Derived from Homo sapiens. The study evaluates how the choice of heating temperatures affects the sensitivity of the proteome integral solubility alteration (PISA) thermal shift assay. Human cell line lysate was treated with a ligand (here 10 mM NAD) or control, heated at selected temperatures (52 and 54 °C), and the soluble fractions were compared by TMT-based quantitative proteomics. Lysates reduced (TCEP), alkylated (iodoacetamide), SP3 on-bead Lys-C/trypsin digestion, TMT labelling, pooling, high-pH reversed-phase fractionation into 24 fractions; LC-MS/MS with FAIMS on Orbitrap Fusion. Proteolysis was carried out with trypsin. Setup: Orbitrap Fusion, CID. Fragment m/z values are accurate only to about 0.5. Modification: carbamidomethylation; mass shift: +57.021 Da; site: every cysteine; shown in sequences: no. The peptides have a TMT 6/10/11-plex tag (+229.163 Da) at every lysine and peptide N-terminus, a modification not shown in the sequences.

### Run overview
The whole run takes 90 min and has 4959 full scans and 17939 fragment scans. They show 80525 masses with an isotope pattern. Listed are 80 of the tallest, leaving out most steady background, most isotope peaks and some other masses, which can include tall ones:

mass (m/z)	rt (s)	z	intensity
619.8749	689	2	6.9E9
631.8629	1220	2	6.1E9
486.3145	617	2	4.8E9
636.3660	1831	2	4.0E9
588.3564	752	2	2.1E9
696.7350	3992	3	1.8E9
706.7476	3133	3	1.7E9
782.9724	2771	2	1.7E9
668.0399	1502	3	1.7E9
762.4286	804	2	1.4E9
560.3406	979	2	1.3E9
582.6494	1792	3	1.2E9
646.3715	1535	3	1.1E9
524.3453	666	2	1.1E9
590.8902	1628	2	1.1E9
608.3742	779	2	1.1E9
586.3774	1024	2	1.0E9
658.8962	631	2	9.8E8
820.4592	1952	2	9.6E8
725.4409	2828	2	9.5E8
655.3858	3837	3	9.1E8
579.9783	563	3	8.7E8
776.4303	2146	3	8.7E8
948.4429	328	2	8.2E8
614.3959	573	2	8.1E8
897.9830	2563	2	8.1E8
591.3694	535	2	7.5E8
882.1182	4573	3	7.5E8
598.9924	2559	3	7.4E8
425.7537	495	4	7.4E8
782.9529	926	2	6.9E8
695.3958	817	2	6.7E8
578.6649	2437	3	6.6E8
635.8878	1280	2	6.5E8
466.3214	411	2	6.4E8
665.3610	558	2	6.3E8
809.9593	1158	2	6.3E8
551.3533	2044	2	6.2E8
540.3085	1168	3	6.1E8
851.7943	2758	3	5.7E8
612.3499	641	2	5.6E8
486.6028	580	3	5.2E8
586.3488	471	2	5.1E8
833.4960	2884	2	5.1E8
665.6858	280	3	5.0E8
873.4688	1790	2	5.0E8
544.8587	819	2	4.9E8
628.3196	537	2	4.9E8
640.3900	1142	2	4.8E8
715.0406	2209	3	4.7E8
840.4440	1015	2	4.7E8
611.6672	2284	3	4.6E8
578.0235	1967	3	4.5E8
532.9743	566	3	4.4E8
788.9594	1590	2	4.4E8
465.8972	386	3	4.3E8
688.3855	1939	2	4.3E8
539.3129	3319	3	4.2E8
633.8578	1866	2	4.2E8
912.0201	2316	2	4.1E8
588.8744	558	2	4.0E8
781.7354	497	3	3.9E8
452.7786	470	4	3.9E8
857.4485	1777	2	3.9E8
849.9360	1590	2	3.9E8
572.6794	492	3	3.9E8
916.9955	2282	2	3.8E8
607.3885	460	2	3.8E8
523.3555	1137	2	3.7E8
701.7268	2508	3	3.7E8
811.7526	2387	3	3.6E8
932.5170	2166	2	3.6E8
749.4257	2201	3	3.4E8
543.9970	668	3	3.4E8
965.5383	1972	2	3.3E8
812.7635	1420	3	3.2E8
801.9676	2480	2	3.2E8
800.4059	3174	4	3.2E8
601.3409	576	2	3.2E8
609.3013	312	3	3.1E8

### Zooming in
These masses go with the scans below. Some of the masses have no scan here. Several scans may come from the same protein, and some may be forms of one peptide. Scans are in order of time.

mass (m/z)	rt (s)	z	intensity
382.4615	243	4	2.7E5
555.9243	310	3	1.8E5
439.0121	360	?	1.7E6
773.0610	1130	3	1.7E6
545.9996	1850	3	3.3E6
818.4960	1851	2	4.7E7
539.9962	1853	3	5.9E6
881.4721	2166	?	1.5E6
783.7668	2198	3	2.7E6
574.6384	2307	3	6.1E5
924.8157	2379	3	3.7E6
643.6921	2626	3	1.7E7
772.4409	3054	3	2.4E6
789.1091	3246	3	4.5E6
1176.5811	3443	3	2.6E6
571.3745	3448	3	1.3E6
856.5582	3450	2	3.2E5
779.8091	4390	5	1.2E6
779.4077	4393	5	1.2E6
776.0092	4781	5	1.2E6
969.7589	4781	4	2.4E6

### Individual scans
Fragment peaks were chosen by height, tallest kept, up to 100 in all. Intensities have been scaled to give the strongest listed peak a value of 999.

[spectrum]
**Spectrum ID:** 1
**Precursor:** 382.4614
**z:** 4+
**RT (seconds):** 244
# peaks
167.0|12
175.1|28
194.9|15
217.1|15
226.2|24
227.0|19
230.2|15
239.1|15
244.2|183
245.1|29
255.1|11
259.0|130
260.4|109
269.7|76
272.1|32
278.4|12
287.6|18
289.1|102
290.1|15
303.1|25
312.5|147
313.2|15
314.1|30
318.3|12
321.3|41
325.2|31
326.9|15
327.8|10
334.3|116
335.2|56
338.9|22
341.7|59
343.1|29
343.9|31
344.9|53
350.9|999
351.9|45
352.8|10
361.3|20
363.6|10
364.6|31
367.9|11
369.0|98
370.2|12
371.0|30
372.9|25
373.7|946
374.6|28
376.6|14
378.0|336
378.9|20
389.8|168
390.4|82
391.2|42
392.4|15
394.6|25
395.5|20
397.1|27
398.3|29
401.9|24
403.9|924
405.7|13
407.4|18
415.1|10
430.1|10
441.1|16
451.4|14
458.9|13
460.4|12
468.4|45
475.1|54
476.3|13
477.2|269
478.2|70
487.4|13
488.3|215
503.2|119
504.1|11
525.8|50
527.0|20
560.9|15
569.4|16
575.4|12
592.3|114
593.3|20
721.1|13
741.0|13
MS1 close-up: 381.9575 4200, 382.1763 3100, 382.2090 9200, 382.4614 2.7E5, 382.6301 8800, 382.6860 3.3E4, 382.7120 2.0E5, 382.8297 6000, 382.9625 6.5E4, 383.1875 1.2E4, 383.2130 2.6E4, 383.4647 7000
Leading candidate: unassigned

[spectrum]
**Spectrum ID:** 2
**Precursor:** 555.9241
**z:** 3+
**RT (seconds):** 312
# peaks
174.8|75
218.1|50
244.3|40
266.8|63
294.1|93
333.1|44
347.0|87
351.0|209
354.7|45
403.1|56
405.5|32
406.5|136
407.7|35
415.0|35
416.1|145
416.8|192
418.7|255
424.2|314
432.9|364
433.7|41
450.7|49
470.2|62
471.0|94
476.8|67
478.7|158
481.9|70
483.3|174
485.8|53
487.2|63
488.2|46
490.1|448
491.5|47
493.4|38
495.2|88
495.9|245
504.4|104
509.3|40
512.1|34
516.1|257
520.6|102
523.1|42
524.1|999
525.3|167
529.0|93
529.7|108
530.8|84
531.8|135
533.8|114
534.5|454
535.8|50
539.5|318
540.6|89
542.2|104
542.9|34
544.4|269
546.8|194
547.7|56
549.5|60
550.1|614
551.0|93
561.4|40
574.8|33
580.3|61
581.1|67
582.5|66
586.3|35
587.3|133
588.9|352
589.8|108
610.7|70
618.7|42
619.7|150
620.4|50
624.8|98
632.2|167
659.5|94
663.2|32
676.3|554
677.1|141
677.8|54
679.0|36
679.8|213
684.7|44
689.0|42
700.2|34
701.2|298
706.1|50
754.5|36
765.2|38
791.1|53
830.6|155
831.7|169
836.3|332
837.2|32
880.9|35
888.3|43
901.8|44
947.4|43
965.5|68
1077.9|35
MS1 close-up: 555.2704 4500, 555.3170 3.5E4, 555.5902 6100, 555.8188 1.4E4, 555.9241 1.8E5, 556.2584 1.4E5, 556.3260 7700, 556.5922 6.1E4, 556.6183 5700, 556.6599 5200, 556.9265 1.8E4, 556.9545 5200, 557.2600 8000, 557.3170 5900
Leading candidate: EEVNECGESIDR - 0.99
Assigned peaks:
y3: 403.1
y4: 490.1
y6: 676.3
y7: 836.3
y7^2: 418.7
y8: 965.5
y8^2: 483.3
b3: 587.3
b4: 701.2
b6^2: 495.9
b7^2: 524.1
b8^2: 588.9
b9^2: 632.2
b10-18^2: 679.8
precursor-18^3: 550.1
y6 iso1: 677.1
y7 iso1: 837.2

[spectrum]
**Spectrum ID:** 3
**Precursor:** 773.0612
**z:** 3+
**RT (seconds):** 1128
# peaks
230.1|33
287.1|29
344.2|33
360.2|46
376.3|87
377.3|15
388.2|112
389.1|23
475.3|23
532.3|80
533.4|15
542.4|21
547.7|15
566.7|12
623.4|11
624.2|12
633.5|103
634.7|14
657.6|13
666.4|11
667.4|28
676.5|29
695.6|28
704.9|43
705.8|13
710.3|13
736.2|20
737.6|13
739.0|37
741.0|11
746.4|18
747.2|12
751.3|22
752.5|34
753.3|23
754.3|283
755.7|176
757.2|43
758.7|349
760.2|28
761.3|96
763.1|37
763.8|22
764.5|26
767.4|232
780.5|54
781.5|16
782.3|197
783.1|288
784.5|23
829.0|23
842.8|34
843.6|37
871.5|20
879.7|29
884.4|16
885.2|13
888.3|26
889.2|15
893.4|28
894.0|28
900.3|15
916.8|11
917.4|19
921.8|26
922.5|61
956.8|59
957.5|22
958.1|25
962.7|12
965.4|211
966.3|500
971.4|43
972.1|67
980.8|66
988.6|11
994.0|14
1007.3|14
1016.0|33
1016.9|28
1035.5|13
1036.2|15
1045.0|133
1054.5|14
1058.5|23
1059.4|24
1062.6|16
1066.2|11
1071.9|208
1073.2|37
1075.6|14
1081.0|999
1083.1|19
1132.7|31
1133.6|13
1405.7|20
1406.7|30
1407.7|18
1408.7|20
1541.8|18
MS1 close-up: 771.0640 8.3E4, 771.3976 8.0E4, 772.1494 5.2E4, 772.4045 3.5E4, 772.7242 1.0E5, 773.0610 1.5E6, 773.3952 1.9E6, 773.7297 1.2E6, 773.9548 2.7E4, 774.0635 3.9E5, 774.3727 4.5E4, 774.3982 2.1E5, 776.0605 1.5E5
Leading candidate: unknown

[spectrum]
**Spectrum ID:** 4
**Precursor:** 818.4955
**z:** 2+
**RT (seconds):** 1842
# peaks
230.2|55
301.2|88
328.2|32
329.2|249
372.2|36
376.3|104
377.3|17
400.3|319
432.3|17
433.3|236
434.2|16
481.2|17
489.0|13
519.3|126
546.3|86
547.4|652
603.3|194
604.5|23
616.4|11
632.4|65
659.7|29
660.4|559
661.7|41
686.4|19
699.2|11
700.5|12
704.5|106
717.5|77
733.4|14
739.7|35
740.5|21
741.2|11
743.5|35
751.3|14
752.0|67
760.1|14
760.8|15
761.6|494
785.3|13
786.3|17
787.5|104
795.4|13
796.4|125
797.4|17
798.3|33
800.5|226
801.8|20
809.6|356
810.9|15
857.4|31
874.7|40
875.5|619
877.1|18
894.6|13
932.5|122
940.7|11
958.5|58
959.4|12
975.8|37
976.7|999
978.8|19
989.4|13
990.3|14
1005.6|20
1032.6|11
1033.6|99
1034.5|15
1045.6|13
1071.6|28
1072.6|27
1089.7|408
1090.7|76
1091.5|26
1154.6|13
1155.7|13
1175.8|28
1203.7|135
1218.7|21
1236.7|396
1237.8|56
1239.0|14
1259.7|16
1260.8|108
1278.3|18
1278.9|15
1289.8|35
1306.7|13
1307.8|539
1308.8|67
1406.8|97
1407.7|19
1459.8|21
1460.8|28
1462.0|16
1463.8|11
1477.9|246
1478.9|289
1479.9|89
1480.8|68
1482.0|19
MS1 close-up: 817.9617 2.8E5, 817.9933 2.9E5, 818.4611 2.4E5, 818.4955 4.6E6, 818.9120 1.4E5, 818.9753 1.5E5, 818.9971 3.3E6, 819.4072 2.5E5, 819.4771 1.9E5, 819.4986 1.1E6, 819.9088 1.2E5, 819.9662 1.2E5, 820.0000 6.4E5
Leading candidate: VAFITGGGTGLGK - 0.99
Assigned peaks:
y1: 376.3
y2: 433.3
y3: 546.3
y4: 603.3
y5: 704.5
y8: 875.5
y9: 976.7
y10: 1089.7
y11: 1236.7
y12: 1307.8
b1: 329.2
b2: 400.3
b3: 547.4
b4: 660.4
b8: 932.5
b9: 1033.6
b11: 1203.7
b12: 1260.8
y9-18: 958.5
y10-18: 1071.6
y11-18: 1218.7
y12-18: 1289.8
a1: 301.2
a3: 519.3
a4: 632.4
a11: 1175.8
b5 or y6: 761.6
b6-18 or y7-18: 800.5
precursor-18^2: 809.6
y1 iso1: 377.3
y2 iso1: 434.2
y9-18 iso1: 959.4
b9 iso1: 1034.5
y11 iso1: 1237.8
y12 iso1: 1308.8

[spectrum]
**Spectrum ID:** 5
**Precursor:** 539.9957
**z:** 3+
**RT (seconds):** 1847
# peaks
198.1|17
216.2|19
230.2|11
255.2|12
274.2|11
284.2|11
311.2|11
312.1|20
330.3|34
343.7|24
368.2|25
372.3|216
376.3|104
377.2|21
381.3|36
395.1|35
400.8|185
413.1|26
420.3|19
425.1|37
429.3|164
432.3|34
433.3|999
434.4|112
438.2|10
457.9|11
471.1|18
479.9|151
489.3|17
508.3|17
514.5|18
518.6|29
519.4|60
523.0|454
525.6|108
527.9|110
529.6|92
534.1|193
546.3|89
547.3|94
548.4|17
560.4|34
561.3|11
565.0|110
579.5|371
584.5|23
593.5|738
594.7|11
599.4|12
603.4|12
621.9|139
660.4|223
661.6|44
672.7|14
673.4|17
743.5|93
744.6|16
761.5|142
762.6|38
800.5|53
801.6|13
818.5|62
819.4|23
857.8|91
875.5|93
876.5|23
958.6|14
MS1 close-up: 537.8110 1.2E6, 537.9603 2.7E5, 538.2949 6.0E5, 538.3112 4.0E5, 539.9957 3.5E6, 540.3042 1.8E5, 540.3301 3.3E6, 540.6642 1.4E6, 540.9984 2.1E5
Leading candidate: not identified

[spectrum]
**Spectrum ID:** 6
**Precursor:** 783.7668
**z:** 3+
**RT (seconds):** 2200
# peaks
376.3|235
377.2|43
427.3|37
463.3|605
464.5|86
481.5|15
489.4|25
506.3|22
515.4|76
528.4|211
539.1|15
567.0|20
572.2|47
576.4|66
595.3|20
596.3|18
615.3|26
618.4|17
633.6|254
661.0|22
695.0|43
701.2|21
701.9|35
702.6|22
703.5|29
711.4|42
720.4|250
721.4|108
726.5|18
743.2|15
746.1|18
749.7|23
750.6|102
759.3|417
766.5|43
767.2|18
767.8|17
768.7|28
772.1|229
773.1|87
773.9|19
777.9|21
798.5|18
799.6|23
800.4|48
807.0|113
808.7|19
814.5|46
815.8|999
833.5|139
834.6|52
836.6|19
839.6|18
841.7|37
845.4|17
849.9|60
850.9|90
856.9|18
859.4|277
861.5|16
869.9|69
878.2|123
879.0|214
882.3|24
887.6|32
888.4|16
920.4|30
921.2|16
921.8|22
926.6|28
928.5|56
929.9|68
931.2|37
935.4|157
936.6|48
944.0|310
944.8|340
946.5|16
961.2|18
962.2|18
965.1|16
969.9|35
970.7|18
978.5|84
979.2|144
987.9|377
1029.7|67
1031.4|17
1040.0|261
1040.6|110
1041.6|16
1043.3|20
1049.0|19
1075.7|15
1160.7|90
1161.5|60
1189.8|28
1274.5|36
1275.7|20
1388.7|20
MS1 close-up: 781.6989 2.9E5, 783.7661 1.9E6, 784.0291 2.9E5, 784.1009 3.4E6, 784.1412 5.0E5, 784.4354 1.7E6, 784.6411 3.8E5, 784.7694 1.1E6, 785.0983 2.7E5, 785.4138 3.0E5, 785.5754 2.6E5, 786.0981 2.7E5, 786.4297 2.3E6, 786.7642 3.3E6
Leading candidate: ATLGELNTMNNQLSGLSK - 0.99
Assigned peaks:
y1: 376.3
y2: 463.3
y3: 576.4
y5: 720.4
y6: 833.5
y9: 1189.8
y9^2: 595.3
y10^2: 661.0
y11^2: 711.4
b3: 515.4
b6: 814.5
b7: 928.5
b8: 1029.7
b9: 1160.7
b11: 1388.7
b11^2: 695.0
b12^2: 759.3
b13^2: 815.8
b14^2: 859.4
b15^2: 887.6
b16^2: 944.0
b17^2: 987.9
b14-18^2: 849.9
b17-18^2: 978.5
y1 iso1: 377.2
y2 iso1: 464.5
y5 iso1: 721.4
y6 iso1: 834.6
b9 iso1: 1161.5

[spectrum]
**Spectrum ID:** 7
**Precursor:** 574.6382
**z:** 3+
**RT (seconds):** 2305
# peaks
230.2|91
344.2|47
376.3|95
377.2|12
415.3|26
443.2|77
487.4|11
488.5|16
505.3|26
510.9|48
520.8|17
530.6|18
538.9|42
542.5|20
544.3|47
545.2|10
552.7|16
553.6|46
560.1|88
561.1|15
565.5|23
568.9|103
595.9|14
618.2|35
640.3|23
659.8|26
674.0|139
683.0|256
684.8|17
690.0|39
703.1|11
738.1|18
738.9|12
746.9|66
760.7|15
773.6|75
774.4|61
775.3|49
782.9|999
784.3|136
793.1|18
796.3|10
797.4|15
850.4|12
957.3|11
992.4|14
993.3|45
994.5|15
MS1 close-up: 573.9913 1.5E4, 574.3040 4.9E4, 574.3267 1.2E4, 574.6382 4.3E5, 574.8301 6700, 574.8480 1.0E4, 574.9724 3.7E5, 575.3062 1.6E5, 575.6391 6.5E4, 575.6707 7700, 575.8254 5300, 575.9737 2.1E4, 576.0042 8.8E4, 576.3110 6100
Leading candidate: NVEMFMTIEK, carrying a sodium ion in place of a proton (+21.982 Da) at an undetermined site - 0.40; none of these - 0.60
Assigned peaks:
y1: 376.3
y2: 505.3
y3: 618.2
y8^2: 640.3
y9^2: 690.0
b1: 344.2
b2: 443.2
b9^2: 674.0
a2: 415.3
precursor-18^3: 568.9
y1 iso1: 377.2

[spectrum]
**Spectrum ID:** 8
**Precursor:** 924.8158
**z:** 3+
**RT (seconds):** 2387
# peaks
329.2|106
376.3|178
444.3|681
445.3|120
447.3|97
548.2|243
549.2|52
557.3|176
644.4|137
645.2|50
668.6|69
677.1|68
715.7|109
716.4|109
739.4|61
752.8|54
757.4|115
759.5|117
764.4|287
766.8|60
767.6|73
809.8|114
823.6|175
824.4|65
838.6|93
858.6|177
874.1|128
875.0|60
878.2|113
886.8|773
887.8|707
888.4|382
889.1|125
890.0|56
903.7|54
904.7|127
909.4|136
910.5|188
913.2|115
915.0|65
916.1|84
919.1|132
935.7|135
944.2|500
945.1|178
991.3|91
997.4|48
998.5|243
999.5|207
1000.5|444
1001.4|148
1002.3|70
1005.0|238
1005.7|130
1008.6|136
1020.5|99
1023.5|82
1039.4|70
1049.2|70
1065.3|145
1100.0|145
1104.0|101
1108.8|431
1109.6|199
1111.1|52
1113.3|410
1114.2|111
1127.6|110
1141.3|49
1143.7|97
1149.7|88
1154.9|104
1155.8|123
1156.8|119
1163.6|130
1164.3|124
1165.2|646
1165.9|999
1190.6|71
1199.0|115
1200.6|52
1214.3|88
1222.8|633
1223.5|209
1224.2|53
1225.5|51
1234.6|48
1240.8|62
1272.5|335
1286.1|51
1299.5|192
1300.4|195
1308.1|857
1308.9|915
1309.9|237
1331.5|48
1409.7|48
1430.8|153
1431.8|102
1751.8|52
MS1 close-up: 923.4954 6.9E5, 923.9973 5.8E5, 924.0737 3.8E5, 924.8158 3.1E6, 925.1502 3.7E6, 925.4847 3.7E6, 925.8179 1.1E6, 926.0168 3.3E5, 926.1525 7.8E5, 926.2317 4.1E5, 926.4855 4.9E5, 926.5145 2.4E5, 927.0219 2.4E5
Leading candidate: VDISLENPGTSPALEAYSETAK with a sodium ion in place of a proton (+21.982 Da) (unlocalised) - 0.90
Assigned peaks:
y1: 376.3
y2: 447.3
y3: 548.2
y5: 764.4
y7: 998.5
y8: 1149.7
y11: 1430.8
y12^2: 759.5
y13^2: 809.8
y14^2: 838.6
y15^2: 886.8
y16^2: 944.2
y17^2: 1008.6
y18^2: 1065.3
y19^2: 1108.8
y20^2: 1165.2
y21^2: 1222.8
b1: 329.2
b2: 444.3
b3: 557.3
b4: 644.4
b5: 757.4
b7: 1000.5
b15^2: 888.4
b17^2: 1005.0
b19^2: 1113.3
b20^2: 1163.6
b21^2: 1199.0
y6-18: 909.4
y6-17: 910.5
b5-18: 739.4
b18-18^2: 1039.4
b19-18^2: 1104.0
precursor-18^3: 919.1
b2 iso1: 445.3
y3 iso1: 549.2
b7 iso1: 1001.4
y11 iso1: 1431.8

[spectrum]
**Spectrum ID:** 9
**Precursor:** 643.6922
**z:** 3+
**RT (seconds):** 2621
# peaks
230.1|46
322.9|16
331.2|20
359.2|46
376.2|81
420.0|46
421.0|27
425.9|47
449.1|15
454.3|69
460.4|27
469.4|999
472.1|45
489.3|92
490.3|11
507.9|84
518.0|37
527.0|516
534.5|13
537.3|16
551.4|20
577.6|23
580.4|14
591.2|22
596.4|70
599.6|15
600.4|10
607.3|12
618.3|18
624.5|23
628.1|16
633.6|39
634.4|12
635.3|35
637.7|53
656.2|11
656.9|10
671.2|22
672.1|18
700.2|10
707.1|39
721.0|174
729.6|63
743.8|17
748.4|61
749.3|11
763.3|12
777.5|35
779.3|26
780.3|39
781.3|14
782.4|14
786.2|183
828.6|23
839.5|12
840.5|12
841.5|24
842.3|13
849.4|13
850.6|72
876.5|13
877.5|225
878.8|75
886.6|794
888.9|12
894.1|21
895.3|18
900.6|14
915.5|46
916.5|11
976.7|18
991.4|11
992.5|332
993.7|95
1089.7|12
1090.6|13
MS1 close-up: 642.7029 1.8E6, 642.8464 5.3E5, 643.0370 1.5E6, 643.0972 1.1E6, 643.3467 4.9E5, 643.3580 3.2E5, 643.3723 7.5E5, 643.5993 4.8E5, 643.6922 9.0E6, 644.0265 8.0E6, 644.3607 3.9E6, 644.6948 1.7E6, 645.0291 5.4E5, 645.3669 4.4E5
Leading candidate: no reliable match

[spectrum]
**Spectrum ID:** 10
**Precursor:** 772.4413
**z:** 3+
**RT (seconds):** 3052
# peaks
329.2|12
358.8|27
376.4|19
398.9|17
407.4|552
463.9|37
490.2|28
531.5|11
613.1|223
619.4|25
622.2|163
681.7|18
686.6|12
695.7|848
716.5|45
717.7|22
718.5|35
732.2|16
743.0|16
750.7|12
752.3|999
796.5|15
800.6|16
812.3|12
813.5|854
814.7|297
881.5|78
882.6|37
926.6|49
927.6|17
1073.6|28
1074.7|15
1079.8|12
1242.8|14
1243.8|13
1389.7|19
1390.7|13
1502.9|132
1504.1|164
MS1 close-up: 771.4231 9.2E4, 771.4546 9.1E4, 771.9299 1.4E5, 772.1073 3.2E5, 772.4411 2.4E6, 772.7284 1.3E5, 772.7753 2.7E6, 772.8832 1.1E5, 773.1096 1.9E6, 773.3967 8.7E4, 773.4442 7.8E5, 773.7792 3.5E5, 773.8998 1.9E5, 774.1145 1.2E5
Leading candidate: VPVGGELPTYFLPPENK - 0.99
Assigned peaks:
y2: 490.2
y3: 619.4
y4: 716.5
y4^2: 358.8
y5: 813.5
y5^2: 407.4
y6: 926.6
y6^2: 463.9
y7: 1073.6
y10^2: 717.7
b1: 329.2
b7: 881.5
b10: 1242.8
b10^2: 622.2
b11: 1389.7
b11^2: 695.7
b12: 1502.9
b12^2: 752.3
b10-18^2: 613.1
y5 iso1: 814.7
b7 iso1: 882.6
y6 iso1: 927.6
y7 iso1: 1074.7
b10 iso1: 1243.8
b11 iso1: 1390.7

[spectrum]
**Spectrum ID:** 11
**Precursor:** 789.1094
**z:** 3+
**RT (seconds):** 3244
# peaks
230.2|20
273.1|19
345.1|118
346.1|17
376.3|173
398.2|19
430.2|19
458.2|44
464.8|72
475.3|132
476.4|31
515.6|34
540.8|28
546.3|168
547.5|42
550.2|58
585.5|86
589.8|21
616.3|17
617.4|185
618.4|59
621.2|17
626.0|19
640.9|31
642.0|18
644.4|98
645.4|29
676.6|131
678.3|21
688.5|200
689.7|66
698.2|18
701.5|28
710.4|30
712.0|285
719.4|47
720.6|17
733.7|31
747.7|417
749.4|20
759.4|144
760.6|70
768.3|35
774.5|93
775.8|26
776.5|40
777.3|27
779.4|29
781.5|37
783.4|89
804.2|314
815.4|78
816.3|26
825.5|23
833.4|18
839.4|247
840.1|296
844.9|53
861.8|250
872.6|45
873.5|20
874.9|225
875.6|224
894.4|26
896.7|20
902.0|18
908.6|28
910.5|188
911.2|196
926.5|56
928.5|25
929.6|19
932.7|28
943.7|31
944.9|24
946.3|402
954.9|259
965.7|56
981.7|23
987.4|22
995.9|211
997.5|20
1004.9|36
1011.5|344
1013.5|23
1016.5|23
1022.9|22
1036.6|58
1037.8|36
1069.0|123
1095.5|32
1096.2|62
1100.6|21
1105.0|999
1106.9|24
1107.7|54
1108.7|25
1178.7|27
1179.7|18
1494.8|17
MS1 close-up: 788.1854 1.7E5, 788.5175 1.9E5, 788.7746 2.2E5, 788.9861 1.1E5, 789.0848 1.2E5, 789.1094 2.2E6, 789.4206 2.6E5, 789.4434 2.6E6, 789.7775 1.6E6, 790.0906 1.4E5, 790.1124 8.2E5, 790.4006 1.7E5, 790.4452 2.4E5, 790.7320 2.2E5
Leading candidate: unassigned

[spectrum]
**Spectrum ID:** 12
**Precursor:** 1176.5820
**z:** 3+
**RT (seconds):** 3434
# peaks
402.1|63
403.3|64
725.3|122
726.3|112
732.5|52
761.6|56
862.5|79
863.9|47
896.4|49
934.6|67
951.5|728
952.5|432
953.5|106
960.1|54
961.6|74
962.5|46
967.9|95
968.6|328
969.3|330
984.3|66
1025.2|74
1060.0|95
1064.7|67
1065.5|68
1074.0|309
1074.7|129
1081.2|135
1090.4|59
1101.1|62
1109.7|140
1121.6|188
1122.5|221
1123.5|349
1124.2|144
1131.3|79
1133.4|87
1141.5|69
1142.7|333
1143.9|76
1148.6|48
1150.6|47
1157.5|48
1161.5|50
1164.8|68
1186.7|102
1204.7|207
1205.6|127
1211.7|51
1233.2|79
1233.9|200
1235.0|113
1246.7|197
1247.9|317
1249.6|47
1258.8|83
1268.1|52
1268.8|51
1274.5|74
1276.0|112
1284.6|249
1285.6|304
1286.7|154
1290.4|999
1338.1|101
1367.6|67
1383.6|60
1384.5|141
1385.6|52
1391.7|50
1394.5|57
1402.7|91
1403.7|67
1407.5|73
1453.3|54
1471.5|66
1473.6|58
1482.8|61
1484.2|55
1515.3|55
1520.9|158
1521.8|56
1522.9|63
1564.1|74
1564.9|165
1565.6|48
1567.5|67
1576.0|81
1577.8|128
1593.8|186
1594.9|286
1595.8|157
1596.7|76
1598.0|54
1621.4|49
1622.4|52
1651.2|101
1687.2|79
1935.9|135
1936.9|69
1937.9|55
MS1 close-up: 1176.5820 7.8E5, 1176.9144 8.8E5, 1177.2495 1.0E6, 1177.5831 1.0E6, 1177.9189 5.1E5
Leading candidate: PYGPMSVGLDFSLPGMEHVYGIPEHADNLR - 0.90
Assigned peaks:
y3: 402.1
y6: 725.3
y8: 951.5
y10: 1121.6
y11: 1284.6
y12: 1383.6
y13: 1520.9
y17^2: 967.9
y20^2: 1141.5
b6: 862.5
b7: 961.6
b10: 1246.7
b13: 1593.8
b19^2: 1122.5
b23^2: 1338.1
b28^3: 1081.2
y8 iso1: 952.5
b7 iso1: 962.5
y13 iso1: 1521.8

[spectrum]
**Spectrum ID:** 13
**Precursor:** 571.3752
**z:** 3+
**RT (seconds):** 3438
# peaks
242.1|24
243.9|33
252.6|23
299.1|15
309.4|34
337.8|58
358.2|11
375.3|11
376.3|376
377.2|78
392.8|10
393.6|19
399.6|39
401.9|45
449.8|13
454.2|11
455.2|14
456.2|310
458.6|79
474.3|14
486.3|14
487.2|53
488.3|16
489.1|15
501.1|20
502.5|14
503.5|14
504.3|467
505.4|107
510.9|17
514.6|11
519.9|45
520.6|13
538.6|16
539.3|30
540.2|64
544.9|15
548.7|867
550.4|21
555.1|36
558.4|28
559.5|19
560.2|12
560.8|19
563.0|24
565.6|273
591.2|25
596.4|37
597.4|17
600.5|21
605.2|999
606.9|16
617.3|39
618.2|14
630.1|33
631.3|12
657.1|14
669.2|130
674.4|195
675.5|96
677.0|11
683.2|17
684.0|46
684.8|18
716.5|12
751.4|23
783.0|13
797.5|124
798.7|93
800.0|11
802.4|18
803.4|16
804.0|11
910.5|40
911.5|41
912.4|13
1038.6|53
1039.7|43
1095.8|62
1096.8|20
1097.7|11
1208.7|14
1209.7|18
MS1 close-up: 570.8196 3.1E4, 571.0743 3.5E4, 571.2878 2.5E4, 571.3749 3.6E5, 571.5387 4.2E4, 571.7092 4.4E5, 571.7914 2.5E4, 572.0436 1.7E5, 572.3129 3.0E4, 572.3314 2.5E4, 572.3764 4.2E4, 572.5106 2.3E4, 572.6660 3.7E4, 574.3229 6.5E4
Leading candidate: LLVLELQGLQK - 0.99
Assigned peaks:
y1: 376.3
y2: 504.3
y3: 617.3
y3^2: 309.4
y4: 674.4
y4^2: 337.8
y5^2: 401.9
y6^2: 458.6
b5: 797.5
b6: 910.5
b7: 1038.6
b7^2: 519.9
b8: 1095.8
b8^2: 548.7
b9^2: 605.2
b10^2: 669.2
y2-17: 487.2
y3-17: 600.5
b8-18^2: 539.3
b2 or b6^2: 456.2
precursor-18^3: 565.6
y1 iso1: 377.2
y2-17 iso1: 488.3
y2 iso1: 505.4
y3 iso1: 618.2
y4 iso1: 675.5
b7 iso1: 1039.7
b8 iso1: 1096.8

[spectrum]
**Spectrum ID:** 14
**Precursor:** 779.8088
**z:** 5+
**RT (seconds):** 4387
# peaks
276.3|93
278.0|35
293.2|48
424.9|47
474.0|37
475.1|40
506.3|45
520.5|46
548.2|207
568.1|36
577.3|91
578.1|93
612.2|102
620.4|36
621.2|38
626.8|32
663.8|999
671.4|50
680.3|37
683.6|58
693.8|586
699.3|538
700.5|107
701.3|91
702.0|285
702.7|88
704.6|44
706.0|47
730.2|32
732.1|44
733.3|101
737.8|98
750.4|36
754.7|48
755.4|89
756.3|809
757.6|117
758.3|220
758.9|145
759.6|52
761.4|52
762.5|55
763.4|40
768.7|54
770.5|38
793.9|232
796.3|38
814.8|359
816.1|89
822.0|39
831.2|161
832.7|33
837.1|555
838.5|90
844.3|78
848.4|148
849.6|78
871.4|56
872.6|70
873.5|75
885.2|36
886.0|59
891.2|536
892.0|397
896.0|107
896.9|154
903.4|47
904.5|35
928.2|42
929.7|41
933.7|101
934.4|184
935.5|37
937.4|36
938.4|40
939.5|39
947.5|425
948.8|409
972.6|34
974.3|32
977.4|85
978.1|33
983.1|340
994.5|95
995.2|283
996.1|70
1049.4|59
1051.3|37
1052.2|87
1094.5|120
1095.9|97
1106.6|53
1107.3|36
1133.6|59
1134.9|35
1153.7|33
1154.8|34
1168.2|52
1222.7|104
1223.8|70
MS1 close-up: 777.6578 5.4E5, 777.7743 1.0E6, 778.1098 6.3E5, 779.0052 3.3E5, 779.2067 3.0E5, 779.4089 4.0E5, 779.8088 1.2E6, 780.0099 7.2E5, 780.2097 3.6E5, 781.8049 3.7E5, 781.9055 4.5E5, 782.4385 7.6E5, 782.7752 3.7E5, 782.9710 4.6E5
Leading candidate: LYNLDVFQYELYNPM(+15.99)ALYGSVPVLLAHNPHR as its M+3 isotope - 0.60; LYNLDVFQYELYN(+0.98)PM(+15.99)ALYGSVPVLLAHNPHR as its M+2 isotope - 0.25; LYNLDVFQ(+0.98)YELYNPM(+15.99)ALYGSVPVLLAHNPHR as its M+2 isotope - 0.10
Assigned peaks, assuming the first:
y7: 844.3
y10: 1153.7
y10^2: 577.3
y13^2: 699.3
y15^2: 837.1
y16^2: 872.6
y18^2: 994.5
y23^3: 891.2
y24^3: 933.7
b3: 620.4
b4: 733.3
b5: 848.4
b6: 947.5
b7: 1094.5
b8: 1222.7
b12^2: 896.0
b5 iso1: 849.6
b8 iso1: 1223.8

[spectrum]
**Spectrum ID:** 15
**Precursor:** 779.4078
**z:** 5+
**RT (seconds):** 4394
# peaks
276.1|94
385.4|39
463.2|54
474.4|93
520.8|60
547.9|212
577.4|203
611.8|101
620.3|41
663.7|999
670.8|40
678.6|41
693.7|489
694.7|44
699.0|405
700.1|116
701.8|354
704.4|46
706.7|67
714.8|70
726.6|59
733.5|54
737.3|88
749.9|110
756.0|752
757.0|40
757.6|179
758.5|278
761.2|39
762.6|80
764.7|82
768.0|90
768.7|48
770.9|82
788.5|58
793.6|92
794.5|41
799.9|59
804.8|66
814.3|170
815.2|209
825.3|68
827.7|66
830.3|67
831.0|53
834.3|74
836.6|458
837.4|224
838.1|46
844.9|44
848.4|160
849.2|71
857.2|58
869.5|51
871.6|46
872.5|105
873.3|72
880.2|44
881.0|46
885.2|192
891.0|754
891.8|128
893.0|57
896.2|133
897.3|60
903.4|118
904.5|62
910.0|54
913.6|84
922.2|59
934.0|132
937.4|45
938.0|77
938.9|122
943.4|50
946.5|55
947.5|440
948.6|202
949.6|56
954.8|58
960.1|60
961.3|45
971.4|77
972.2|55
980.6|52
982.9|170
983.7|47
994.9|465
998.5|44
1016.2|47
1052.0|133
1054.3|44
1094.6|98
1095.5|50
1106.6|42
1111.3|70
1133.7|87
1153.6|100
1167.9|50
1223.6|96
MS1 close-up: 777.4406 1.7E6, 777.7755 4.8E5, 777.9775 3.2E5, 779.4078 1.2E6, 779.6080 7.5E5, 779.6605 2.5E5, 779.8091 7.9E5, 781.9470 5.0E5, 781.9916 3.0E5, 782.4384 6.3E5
Leading candidate: LYNLDVFQYELYNPM(+15.99)ALYGSVPVLLAHNPHR as its M+1 isotope - 0.50; LYNLDVFQYELYN(+0.98)PM(+15.99)ALYGSVPVLLAHNPHR - 0.20; none of these - 0.30
Assigned peaks, assuming the first:
y10: 1153.6
y10^2: 577.4
y13^2: 699.0
y15^2: 837.4
y16^2: 872.5
y18^2: 994.9
y18^3: 663.7
y19^2: 1052.0
y19^3: 701.8
y20^3: 756.0
y21^3: 793.6
y23^3: 891.0
y25^3: 982.9
b3: 620.3
b4: 733.5
b5: 848.4
b6: 947.5
b7: 1094.6
b9^2: 693.7
b12^2: 896.2
b5 iso1: 849.2
b6 iso1: 948.6
b7 iso1: 1095.5

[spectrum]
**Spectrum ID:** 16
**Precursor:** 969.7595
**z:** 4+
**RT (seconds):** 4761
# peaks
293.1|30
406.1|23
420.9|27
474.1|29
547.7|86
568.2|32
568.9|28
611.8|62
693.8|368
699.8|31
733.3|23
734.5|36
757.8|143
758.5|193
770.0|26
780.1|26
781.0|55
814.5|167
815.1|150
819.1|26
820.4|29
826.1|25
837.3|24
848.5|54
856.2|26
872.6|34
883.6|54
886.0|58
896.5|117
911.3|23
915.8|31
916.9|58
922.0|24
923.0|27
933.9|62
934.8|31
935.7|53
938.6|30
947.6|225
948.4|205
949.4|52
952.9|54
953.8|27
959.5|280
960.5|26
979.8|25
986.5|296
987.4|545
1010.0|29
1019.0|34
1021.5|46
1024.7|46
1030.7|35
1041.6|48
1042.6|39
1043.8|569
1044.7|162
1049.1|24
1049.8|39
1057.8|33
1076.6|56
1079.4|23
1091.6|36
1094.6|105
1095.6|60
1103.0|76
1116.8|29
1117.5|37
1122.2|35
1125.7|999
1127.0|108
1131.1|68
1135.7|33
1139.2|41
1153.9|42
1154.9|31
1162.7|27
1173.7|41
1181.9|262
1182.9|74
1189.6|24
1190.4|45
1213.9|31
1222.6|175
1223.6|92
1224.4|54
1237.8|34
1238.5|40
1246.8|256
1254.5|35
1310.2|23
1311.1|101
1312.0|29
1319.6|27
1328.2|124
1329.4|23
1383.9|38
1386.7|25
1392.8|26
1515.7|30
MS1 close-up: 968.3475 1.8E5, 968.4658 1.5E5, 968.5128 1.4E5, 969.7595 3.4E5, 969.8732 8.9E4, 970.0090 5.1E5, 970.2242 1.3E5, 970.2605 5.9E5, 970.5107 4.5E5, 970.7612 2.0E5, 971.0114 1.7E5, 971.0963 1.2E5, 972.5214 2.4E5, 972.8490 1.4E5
Leading candidate: LYNLDVFQYELYNPMALYGSVPVLLAHNPHR - 0.90
Assigned peaks:
y16^2: 872.6
y18^2: 986.5
y19^2: 1043.8
y21^2: 1181.9
b4: 733.3
b5: 848.5
b6: 947.6
b7: 1094.6
b7^2: 547.7
b8: 1222.6
b9^2: 693.8
b11^2: 814.5
b7-18: 1076.6
b7 iso1: 1095.6
b8 iso1: 1223.6

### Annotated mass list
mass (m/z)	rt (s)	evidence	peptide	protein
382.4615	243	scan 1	unassigned	-
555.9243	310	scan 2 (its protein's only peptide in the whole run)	EEVNECGESIDR	PLEKHA1 (rests on one peptide)
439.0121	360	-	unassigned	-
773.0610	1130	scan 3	unassigned	-
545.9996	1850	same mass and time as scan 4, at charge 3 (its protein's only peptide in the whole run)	VAFITGGGTGLGK	DECR1 (rests on one peptide)
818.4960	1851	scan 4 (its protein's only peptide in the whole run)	VAFITGGGTGLGK	DECR1 (rests on one peptide)
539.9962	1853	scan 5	unassigned	-
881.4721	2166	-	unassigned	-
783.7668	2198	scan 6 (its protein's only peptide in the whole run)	ATLGELNTMNNQLSGLSK	TOM1L1 (rests on one peptide)
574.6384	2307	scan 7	NVEMFMTIEK and a sodium ion in place of a proton (+21.982 Da), position not fixed by the fragments (only a guess)	SMARCC2, if the peptide is right
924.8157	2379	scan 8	VDISLENPGTSPALEAYSETAK, carrying a sodium ion in place of a proton (+21.982 Da) at an undetermined site	ITGA2
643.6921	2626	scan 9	unassigned	-
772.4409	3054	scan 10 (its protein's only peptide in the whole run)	VPVGGELPTYFLPPENK	TTC17 (rests on one peptide)
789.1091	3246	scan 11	unassigned	-
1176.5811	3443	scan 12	PYGPMSVGLDFSLPGMEHVYGIPEHADNLR	GANAB
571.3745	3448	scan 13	LLVLELQGLQK	GANAB
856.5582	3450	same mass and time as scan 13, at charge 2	LLVLELQGLQK	GANAB
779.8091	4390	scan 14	LYNLDVFQYELYNPM(+15.99)ALYGSVPVLLAHNPHR as its M+3 isotope (uncertain)	GANAB
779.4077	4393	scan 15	LYNLDVFQYELYNPM(+15.99)ALYGSVPVLLAHNPHR as its M+1 isotope (uncertain)	GANAB, if the peptide is right
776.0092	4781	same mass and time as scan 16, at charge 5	LYNLDVFQYELYNPMALYGSVPVLLAHNPHR	GANAB
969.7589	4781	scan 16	LYNLDVFQYELYNPMALYGSVPVLLAHNPHR	GANAB

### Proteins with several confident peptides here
- Scans 12, 13, 14 and 16: 3 peptides of Neutral alpha-glucosidase AB (GANAB, Q14697). These scans cover residues 86-96, 238-267 and 279-309 of its 944 residues. Scan 15 may belong here too.